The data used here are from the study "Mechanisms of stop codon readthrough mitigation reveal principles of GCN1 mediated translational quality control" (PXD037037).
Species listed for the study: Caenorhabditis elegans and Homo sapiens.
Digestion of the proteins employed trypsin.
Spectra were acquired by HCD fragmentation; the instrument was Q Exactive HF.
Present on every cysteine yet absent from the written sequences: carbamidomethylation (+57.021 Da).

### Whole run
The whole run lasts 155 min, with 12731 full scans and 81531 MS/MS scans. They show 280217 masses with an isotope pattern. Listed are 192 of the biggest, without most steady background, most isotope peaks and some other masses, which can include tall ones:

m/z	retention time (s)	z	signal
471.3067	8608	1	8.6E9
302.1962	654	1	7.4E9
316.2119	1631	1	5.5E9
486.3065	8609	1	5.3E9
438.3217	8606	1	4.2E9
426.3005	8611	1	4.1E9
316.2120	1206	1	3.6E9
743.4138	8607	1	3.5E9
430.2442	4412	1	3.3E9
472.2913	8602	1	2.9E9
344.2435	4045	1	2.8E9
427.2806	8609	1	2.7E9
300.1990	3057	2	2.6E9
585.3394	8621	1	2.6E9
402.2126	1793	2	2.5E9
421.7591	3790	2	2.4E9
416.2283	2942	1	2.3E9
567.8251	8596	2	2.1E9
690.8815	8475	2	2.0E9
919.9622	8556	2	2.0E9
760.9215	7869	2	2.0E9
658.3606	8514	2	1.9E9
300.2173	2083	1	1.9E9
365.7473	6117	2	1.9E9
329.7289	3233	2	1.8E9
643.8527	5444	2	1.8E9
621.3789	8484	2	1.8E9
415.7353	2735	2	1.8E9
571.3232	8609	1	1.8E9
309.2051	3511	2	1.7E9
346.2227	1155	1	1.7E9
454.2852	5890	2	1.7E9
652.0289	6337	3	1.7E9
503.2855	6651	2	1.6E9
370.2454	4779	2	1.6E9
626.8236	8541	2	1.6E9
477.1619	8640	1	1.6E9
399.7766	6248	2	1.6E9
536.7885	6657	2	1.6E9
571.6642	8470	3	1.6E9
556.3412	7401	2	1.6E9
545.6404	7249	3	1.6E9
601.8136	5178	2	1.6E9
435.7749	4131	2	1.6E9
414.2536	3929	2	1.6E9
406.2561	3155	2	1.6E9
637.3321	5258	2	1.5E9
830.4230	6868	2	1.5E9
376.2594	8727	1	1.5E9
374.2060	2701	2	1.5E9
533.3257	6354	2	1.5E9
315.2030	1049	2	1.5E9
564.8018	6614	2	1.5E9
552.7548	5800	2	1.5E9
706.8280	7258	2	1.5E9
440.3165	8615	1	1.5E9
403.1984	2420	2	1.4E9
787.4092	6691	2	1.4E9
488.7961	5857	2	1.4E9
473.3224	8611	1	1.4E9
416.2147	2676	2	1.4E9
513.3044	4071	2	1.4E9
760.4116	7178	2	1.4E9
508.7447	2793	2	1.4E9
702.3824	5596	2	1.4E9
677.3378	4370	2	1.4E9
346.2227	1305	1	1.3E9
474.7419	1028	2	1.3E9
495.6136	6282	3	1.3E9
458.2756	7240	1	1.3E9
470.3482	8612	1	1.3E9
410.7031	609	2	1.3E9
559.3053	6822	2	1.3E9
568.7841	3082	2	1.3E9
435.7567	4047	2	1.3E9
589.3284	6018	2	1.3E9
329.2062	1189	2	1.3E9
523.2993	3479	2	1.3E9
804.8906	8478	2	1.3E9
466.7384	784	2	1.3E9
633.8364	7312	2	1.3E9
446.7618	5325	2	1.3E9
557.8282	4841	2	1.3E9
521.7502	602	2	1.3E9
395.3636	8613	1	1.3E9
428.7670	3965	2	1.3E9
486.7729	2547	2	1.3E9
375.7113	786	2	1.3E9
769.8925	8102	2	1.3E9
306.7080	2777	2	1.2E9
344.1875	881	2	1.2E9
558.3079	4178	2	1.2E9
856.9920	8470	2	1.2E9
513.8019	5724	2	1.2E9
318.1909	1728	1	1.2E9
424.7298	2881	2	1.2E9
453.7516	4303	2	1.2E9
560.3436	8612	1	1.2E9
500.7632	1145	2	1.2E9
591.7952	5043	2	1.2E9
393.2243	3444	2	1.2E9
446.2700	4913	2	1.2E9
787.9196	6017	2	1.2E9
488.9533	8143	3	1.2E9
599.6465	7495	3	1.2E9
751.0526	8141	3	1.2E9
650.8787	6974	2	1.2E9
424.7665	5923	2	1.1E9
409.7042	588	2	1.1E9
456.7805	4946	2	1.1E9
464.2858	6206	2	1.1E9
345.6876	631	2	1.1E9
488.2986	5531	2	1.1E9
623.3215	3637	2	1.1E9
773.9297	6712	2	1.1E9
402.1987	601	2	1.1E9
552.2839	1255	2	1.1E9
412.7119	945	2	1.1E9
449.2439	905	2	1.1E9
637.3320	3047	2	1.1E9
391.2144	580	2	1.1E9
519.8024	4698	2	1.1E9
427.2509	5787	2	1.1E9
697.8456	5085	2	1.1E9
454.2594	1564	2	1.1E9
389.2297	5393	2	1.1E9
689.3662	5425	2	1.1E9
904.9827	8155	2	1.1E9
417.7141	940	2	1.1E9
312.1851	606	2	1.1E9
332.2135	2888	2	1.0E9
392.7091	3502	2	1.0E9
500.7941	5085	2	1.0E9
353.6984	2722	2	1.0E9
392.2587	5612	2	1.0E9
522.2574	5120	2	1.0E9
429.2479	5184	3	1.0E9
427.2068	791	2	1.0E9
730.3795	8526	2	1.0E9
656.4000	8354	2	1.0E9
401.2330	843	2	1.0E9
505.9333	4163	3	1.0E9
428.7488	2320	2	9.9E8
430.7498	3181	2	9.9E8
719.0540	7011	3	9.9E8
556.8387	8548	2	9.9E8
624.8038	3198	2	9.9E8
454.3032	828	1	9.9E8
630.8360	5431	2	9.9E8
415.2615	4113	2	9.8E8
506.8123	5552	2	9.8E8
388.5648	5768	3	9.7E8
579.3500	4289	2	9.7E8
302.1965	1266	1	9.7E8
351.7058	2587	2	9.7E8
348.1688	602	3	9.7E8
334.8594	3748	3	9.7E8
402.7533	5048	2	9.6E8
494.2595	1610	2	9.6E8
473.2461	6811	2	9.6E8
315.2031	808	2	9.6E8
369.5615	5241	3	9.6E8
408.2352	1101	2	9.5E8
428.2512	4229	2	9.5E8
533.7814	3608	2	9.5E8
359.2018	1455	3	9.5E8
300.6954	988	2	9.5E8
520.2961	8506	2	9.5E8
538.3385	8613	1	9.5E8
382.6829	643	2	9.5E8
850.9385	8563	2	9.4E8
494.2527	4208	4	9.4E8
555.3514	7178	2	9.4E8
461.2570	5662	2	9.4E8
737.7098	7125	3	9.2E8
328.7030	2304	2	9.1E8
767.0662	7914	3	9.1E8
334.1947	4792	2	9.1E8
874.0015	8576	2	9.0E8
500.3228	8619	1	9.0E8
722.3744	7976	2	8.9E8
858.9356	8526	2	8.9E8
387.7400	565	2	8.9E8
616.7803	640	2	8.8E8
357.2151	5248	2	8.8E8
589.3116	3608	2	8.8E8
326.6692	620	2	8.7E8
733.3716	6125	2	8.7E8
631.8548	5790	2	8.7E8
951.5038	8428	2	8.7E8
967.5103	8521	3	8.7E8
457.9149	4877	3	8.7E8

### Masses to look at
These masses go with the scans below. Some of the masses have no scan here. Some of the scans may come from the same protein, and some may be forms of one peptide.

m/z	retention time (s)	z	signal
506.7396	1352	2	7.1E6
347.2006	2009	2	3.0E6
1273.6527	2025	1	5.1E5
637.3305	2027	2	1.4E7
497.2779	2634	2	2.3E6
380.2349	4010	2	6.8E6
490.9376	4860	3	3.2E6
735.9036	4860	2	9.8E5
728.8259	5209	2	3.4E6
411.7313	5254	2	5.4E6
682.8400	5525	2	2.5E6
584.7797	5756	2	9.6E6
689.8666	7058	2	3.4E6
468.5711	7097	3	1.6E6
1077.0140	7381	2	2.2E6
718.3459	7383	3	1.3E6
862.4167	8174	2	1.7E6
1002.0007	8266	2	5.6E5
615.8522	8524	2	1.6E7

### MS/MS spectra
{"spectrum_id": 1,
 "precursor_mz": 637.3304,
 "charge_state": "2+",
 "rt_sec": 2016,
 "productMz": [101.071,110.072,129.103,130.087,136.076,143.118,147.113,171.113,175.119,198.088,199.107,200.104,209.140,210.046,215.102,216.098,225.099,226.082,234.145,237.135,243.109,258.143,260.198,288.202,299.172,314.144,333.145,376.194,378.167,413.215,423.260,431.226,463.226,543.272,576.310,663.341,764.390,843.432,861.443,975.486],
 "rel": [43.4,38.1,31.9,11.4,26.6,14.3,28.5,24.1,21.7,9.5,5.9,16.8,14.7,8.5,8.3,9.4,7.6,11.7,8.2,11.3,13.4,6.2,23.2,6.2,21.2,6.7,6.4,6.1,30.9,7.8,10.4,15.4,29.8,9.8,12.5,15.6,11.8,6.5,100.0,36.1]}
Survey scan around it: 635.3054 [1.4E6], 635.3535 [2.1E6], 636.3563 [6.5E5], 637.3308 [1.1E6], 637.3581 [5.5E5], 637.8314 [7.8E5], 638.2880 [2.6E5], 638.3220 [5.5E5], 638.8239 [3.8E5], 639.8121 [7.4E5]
Best hit: VAQNPTSISSGGR (99%)
Source protein: RRM domain-containing protein (nifk-1, Q22135)
Annotated peaks:
y1	175.119
y4	376.194
y5	463.226
y6	576.310
y7	663.341
y8	764.390
y9	861.443
y9^2	431.226
y10	975.486
b2	171.113
b3	299.172
b4	413.215
y9-H2O	843.432
y11-H2O^2	543.272
a2	143.118
PT internal	199.107
AQ internal	200.104
QN internal	243.109
AQN internal	314.144
Imm-Q	101.071

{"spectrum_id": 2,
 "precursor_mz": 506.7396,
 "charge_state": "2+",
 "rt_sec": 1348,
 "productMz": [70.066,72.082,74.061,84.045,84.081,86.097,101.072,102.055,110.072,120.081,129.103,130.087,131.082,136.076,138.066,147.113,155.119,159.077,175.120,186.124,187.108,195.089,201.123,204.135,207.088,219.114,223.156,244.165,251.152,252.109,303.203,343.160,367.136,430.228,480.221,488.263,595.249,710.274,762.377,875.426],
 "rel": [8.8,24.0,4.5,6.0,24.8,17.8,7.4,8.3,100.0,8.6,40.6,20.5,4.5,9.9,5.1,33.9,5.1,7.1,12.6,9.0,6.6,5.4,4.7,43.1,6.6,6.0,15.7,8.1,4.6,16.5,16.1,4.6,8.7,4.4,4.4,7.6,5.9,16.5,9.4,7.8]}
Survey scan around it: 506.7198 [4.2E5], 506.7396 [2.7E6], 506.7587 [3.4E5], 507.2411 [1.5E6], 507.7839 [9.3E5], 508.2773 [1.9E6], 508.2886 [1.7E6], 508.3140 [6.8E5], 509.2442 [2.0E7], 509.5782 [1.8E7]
Best hit: HNDLDDVGK (99%)
Source protein: Alanine--tRNA ligase, cytoplasmic (aars-2, O01541) (or a close relative)
Annotated peaks:
y1	147.113
y2	204.135
y3	303.203
b2	252.109
b3	367.136
b4	480.221
b5	595.249
b6	710.274
y1-H2O	129.103
y1-NH3	130.087
y2-H2O	186.124
y2-NH3	187.108
NDL internal	343.160
Imm-V	72.082
Imm-K-NH3	84.081
Imm-L/I	86.097
Imm-H	110.072

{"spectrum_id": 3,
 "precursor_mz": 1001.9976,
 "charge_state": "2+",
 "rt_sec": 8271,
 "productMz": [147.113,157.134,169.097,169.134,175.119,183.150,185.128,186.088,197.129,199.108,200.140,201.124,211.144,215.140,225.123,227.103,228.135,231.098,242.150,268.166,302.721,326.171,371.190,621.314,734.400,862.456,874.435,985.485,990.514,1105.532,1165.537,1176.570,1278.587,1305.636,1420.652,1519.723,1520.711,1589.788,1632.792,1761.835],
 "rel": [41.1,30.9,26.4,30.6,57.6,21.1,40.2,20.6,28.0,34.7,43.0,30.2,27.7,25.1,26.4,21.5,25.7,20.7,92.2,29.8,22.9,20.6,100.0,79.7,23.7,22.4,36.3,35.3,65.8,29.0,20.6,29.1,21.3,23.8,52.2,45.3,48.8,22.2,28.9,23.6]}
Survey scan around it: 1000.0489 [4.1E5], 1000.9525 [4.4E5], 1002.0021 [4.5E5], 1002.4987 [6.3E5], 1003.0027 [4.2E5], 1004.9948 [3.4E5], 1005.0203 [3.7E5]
Best hit: IQEIVDEAN(+0.98)GAQLPYWR (99%)
Source protein: Alanine--tRNA ligase, cytoplasmic (aars-2, O01541)
Annotated peaks:
y1	175.119
y4	621.314
y5	734.400
y6	862.456
y8	990.514
y9	1105.532
y10	1176.570
y11	1305.636
y12	1420.652
y13	1519.723
y14	1632.792
y15	1761.835
b2	242.150
b3	371.190
b2-NH3	225.123
LP-CO internal	183.150
LP internal	211.144

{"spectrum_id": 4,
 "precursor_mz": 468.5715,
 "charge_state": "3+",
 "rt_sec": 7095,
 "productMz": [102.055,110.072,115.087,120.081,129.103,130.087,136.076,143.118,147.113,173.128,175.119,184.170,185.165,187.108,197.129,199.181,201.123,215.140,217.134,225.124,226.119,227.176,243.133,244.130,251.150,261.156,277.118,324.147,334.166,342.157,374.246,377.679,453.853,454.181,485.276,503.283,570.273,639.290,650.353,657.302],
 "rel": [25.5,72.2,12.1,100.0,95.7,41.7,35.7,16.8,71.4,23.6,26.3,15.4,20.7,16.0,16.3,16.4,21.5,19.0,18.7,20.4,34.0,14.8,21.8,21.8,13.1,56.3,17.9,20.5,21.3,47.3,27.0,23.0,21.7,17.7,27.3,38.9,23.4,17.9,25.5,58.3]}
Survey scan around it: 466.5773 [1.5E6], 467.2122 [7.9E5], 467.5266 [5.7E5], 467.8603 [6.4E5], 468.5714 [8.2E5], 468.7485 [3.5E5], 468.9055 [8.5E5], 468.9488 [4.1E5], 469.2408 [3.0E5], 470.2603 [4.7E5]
Best hit: GFHLDSPFELNK (99%)
Source protein: cathepsin X (cpz-2, P92005)
Annotated peaks:
y1	147.113
y2	261.156
y3	374.246
y4	503.283
y5	650.353
b3	342.157
b5	570.273
b6	657.302
b7^2	377.679
y1-H2O	129.103
y1-NH3	130.087
y2-NH3	244.130
y4-H2O	485.276
b3-H2O	324.147
b6-H2O	639.290
EL-CO internal	215.140
EL-H2O internal	225.124
EL internal	243.133
HL internal	251.150
FE internal	277.118
Imm-E	102.055
Imm-H	110.072
Imm-F	120.081

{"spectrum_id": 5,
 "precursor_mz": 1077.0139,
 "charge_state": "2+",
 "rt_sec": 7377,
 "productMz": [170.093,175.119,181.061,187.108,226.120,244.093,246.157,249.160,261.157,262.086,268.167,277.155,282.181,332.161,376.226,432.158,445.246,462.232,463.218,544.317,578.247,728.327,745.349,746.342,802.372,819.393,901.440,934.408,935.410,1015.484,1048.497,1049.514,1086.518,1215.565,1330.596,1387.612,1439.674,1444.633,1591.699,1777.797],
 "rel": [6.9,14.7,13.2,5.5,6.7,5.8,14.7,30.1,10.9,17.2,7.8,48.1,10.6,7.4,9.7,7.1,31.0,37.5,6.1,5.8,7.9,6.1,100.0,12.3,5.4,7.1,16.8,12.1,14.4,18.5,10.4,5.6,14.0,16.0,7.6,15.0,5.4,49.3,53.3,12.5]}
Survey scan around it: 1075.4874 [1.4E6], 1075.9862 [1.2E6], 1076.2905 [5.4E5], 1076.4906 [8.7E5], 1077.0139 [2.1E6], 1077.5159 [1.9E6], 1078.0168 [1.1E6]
Best hit: LYVSVFGGDEANGVPADSEAR (99%)
Source protein: Alanine--tRNA ligase, cytoplasmic (aars-2, O01541)
Annotated peaks:
y1	175.119
y2	246.157
y4	462.232
y7	745.349
y9	901.440
y10	1015.484
y11	1086.518
y12	1215.565
y13	1330.596
y14	1387.612
y15	1444.633
y16	1591.699
y18	1777.797
b2	277.155
b3	376.226
y7-NH3	728.327
b4-H2O	445.246
b5-H2O	544.317
a2	249.160
VS internal	187.108
VPA internal	268.167

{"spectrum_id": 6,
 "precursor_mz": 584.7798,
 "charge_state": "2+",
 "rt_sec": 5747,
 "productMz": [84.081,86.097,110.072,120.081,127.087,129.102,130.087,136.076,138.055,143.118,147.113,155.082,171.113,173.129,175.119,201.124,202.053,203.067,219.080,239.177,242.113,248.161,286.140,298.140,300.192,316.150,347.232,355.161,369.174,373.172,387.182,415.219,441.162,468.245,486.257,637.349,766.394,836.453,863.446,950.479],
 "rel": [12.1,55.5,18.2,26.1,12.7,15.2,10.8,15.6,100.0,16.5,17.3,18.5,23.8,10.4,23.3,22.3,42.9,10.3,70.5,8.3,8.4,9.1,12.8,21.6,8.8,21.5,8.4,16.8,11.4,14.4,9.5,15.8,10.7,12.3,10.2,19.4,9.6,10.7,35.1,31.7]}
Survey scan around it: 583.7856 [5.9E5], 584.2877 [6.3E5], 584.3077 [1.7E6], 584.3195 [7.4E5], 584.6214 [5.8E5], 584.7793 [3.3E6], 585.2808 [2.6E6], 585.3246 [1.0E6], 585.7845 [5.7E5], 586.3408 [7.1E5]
Best hit: AM(+15.99)SPEFAMLR (99%)
Source protein: Membrane magnesium transporter (emc-5, E1B6R8)
Annotated peaks:
y1	175.119
y5	637.349
y6	766.394
y7	863.446
y8	950.479
b2	219.080
b2-CH4SO	155.082
b3-CH4SO	242.113
Imm-L/I	86.097
Imm-F	120.081

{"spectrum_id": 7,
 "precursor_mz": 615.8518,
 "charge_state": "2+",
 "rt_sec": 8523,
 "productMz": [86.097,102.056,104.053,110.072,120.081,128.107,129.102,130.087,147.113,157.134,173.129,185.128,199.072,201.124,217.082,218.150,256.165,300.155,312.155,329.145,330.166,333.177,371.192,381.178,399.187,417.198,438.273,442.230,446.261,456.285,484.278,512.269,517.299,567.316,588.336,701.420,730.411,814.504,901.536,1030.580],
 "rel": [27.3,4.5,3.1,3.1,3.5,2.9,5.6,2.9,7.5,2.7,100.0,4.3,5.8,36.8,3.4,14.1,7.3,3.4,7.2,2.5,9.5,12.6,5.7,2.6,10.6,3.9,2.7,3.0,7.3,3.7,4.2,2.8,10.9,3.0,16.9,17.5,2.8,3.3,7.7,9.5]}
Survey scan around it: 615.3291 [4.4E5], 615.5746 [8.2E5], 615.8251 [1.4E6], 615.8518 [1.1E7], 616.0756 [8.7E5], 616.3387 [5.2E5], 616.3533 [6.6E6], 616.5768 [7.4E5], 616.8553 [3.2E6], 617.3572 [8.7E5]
Best hit: TISKSASASHIK isolated at M+1 (45%); alternatively something unlisted (55%)
Source protein: Replication termination factor 2 (tads-1, O02209), if the peptide is right
Annotated peaks:
y1	147.113
y4	484.278
b5	517.299
b6	588.336
y1-H2O	129.102
y1-NH3	130.087
Imm-L/I	86.097
Imm-H	110.072

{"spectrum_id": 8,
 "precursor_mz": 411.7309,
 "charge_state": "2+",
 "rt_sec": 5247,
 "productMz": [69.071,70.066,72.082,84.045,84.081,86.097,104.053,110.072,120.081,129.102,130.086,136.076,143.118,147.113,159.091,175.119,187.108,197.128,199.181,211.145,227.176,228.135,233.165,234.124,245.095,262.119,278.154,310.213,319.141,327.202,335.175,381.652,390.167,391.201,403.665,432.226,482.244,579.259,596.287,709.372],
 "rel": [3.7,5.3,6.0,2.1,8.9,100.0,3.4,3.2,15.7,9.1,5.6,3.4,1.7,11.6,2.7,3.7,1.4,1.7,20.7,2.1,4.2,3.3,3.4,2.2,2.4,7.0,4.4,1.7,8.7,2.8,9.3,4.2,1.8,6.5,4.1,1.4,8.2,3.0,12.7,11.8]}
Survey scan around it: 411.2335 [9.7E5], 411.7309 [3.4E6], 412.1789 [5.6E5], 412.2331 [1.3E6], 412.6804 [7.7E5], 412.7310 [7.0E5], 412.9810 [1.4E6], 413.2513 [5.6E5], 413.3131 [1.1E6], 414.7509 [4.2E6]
Best hit: ILNFGMK (99%)
Source protein: Alanine--tRNA ligase, cytoplasmic (aars-2, O01541)
Annotated peaks:
y1	147.113
y2	278.154
y3	335.175
y4	482.244
y5	596.287
y6	709.372
b2	227.176
y1-H2O	129.102
y1-NH3	130.086
y5-NH3	579.259
a2	199.181
LN internal	228.135
NF-CO internal	234.124
NF internal	262.119
NFG internal	319.141
LNFG internal	432.226
Imm-K-NH3	84.081
Imm-L/I	86.097
Imm-M	104.053
Imm-F	120.081

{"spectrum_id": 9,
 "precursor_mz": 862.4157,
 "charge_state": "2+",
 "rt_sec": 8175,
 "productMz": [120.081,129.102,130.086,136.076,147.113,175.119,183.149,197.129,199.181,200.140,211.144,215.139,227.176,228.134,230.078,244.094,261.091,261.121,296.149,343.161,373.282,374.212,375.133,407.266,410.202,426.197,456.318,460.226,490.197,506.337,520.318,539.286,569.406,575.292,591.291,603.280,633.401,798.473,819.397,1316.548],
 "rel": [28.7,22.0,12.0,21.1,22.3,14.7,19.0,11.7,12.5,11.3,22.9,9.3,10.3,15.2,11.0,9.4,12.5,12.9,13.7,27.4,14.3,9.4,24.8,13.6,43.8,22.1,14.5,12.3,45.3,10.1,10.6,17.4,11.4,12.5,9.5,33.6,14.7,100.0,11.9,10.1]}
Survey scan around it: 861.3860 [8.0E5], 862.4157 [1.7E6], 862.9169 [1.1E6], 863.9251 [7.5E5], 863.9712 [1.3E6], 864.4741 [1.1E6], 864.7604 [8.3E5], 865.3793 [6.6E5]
Best hit: MENLVQDEFELAASK (60%); alternatively something unlisted (40%)
Source protein: Uncharacterized protein B0252.5 (B0252.5, Q10918), if the peptide is right
Annotated peaks:
y1	147.113
b2	261.091
b3	375.133
y1-H2O	129.102
y1-NH3	130.086
y7-H2O^2	374.212
Imm-F	120.081

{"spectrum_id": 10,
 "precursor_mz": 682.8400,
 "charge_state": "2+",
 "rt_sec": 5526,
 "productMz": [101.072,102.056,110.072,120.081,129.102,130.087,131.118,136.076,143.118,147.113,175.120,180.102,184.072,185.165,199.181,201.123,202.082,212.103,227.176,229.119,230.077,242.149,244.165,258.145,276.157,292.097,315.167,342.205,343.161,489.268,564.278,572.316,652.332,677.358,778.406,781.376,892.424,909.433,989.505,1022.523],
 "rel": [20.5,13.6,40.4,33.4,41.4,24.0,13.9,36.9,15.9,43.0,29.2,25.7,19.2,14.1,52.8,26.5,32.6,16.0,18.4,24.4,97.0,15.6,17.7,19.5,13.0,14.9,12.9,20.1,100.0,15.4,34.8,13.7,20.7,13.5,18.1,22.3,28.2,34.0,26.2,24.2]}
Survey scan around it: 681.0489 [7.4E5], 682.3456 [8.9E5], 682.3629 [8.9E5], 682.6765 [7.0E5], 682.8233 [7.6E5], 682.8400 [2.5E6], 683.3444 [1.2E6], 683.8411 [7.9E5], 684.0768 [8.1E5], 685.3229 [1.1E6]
Best hit: NDLLQEYNVEK (99%)
Source protein: Cystathionine beta-synthase cbs-1 (cbs-1, G5EFH8)
Annotated peaks:
y1	147.113
y2	276.157
y4	489.268
y5	652.332
y6	781.376
y7	909.433
y8	1022.523
b2	230.077
b3	343.161
y1-H2O	129.102
y1-NH3	130.087
y2-H2O	258.145
a2	202.082
a3	315.167
LL-CO internal	199.181
DL-CO internal	201.123
LL internal	227.176
DL internal	229.119
LQ internal	242.149
DLL internal	342.205
Imm-Q	101.072
Imm-E	102.056
Imm-Y	136.076

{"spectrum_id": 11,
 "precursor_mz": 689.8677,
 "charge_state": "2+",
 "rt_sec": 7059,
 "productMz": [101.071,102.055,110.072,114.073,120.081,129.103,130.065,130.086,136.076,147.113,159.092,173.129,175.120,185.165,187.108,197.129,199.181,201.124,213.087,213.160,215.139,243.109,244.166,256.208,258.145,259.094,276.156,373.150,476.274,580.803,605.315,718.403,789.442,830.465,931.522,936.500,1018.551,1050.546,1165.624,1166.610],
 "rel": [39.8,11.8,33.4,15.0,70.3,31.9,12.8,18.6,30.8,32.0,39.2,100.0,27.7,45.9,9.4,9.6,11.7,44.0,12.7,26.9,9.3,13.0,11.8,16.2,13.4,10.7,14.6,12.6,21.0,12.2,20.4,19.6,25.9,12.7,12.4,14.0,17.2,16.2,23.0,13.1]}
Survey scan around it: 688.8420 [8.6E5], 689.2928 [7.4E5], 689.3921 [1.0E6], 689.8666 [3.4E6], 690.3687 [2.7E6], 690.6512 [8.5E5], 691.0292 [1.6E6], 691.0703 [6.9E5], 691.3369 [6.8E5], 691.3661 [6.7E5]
Best hit: SLQNFAIESIEK (99%)
Source protein: BACK domain-containing protein (C27D8.2, Q93289)
Annotated peaks:
y1	147.113
y2	276.156
y4	476.274
y5	605.315
y6	718.403
y7	789.442
y8	936.500
y9	1050.546
b2	201.124
y1-H2O	129.103
y1-NH3	130.086
y2-H2O	258.145
y10-H2O^2	580.803
a2	173.129
QN internal	243.109
Imm-Q	101.071
Imm-E	102.055
Imm-F	120.081

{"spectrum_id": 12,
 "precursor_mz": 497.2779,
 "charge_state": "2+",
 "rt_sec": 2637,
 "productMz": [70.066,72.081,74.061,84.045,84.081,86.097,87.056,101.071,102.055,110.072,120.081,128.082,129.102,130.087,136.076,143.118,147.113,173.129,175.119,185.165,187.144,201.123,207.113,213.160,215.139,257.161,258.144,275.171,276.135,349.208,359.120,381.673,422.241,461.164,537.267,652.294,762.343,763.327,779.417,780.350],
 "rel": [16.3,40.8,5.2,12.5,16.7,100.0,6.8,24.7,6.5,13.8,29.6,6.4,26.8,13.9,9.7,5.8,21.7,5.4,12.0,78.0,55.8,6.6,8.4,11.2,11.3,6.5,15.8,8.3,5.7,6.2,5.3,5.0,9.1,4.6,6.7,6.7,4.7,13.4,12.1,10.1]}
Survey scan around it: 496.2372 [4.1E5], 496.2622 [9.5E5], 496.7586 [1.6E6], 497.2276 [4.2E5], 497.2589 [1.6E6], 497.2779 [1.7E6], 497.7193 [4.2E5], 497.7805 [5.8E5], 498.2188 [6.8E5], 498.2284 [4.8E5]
Best hit: TLTSIETTK (90%)
Source protein: Trehalase (tre-3, F5GUD3)
Annotated peaks:
y1	147.113
y3	349.208
y7	779.417
b2	215.139
y1-H2O	129.102
y1-NH3	130.087
a1	74.061
a2	187.144
Imm-E-H2O	84.045
Imm-K-NH3	84.081
Imm-L/I	86.097
Imm-E	102.055

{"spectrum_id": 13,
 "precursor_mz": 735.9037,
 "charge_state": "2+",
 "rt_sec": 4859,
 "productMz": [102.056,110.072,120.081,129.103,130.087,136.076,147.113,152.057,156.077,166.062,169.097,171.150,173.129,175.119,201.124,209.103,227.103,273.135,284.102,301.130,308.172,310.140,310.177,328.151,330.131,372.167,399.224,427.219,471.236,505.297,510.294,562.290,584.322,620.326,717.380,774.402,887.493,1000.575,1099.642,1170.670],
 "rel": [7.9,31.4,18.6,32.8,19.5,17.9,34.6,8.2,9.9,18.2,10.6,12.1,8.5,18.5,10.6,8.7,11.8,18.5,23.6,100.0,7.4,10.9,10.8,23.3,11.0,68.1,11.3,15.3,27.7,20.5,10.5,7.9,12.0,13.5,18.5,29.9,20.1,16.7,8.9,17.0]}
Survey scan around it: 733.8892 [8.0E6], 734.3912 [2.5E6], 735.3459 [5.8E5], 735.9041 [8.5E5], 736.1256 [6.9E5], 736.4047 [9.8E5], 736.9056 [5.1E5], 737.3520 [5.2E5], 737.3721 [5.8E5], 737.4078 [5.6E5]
Best hit: YHAVIIGPN(+0.98)GSTIK (98%)
Source protein: K Homology domain-containing protein (imph-1, K8FE02)
Annotated peaks:
y1	147.113
y5	505.297
y6	620.326
y7	717.380
y8	774.402
y9	887.493
y10	1000.575
y11	1099.642
y12	1170.670
b2	301.130
b3	372.167
b4	471.236
b5	584.322
y1-H2O	129.103
y1-NH3	130.087
a2	273.135
HA internal	209.103
HAV internal	308.172
Imm-H	110.072
Imm-Y	136.076

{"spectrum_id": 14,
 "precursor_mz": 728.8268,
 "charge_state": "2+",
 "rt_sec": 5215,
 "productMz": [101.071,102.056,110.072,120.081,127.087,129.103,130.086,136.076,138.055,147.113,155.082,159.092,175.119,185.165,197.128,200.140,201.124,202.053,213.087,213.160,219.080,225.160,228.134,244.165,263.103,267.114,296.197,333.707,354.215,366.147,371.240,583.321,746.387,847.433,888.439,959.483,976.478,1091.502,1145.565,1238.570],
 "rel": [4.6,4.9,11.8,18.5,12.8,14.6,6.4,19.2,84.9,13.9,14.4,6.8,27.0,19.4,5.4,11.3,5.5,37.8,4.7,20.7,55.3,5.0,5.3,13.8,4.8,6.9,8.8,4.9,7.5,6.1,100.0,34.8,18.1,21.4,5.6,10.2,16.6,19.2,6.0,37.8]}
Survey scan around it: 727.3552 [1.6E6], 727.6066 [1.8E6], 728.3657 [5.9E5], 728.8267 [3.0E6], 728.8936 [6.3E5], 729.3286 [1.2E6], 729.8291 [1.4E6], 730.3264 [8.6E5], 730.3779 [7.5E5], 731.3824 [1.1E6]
Best hit: AM(+15.99)FDETYPDPVR (99%)
Source protein: Alanine--tRNA ligase, cytoplasmic (aars-2, O01541)
Annotated peaks:
y1	175.119
y3	371.240
y5	583.321
y6	746.387
y7	847.433
y8	976.478
y9	1091.502
y10	1238.570
b2	219.080
b3	366.147
y3-NH3	354.215
b2-CH4SO	155.082
PV internal	197.128
PD internal	213.087
FD internal	263.103
Imm-E	102.056
Imm-F	120.081
Imm-Y	136.076

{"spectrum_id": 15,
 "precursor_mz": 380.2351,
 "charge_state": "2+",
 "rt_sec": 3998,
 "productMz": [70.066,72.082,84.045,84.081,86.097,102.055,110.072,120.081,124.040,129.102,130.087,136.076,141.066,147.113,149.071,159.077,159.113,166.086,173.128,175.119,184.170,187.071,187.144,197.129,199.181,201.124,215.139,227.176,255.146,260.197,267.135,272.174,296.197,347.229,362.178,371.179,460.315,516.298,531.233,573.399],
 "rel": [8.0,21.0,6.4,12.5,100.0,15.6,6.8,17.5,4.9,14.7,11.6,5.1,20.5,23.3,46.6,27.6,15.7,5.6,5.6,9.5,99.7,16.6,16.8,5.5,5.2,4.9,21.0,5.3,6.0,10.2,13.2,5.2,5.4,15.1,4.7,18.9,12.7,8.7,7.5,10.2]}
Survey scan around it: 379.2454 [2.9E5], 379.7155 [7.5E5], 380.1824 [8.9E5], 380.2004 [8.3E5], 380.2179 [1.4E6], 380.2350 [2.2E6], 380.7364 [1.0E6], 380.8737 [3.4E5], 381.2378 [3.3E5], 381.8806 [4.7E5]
Best hit: EGILSLK (45%); alternatively EGLSLLK (30%); alternatively ADISIIK (10%); alternatively something unlisted (15%)
More than one peptide fits the precursor and some of the fragments.
Source protein: Cadherin-18 (CDH18, Q13634, Homo sapiens), if the peptide is right
Annotated peaks (first sequence):
y1	147.113
y2	260.197
y3	347.229
y4	460.315
y5	573.399
b2	187.071
y1-H2O	129.102
y1-NH3	130.087
a1	102.055
a2	159.077
Imm-E-H2O	84.045
Imm-K-NH3	84.081
Imm-L/I	86.097

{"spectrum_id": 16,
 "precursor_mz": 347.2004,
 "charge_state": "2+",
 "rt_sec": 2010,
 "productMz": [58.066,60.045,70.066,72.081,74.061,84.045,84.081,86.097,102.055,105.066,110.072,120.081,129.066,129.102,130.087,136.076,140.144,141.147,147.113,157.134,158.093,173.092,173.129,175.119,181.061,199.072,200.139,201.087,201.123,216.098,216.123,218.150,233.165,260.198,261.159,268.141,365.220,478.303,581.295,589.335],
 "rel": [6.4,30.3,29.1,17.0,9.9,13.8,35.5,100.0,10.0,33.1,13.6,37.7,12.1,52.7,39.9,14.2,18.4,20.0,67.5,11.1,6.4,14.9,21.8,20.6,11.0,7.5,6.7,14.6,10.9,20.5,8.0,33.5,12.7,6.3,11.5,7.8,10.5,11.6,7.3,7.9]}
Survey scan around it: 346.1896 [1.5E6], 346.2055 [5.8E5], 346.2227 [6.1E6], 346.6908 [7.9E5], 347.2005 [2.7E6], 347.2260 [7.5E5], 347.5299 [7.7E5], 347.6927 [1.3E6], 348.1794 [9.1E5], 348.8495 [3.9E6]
Best hit: not identified

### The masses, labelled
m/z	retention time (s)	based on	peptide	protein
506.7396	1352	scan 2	HNDLDDVGK	aars-2 (or a close relative)
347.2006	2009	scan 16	not assigned	-
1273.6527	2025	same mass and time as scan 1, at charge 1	VAQNPTSISSGGR	nifk-1
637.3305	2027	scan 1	VAQNPTSISSGGR	nifk-1
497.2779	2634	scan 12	TLTSIETTK	tre-3
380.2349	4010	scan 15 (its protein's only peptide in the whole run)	EGILSLK (only a guess)	CDH18, if the peptide is right (rests on one peptide)
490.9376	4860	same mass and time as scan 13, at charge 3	YHAVIIGPN(+0.98)GSTIK	imph-1
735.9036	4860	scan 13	YHAVIIGPN(+0.98)GSTIK	imph-1
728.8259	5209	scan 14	AM(+15.99)FDETYPDPVR	aars-2
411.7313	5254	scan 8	ILNFGMK	aars-2
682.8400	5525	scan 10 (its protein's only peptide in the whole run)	NDLLQEYNVEK	cbs-1 (rests on one peptide)
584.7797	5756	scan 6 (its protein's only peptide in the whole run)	AM(+15.99)SPEFAMLR	emc-5 (rests on one peptide)
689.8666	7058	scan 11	SLQNFAIESIEK	C27D8.2
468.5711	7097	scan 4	GFHLDSPFELNK	cpz-2
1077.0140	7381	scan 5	LYVSVFGGDEANGVPADSEAR	aars-2
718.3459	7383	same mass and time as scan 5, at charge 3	LYVSVFGGDEANGVPADSEAR	aars-2
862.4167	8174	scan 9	MENLVQDEFELAASK (uncertain)	B0252.5, if the peptide is right
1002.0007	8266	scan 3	IQEIVDEAN(+0.98)GAQLPYWR	aars-2
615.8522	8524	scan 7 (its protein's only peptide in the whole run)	TISKSASASHIK isolated at M+1 (only a guess)	tads-1, if the peptide is right (rests on one peptide)

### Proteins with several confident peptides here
- Scans 2, 3, 5, 8 and 14: 5 peptides of Alanine--tRNA ligase, cytoplasmic (aars-2, O01541). These scans cover residues 82-90, 133-153, 166-172, 685-696 and 802-818 of its 968 residues. 1 of the peptides could also come from a close relative.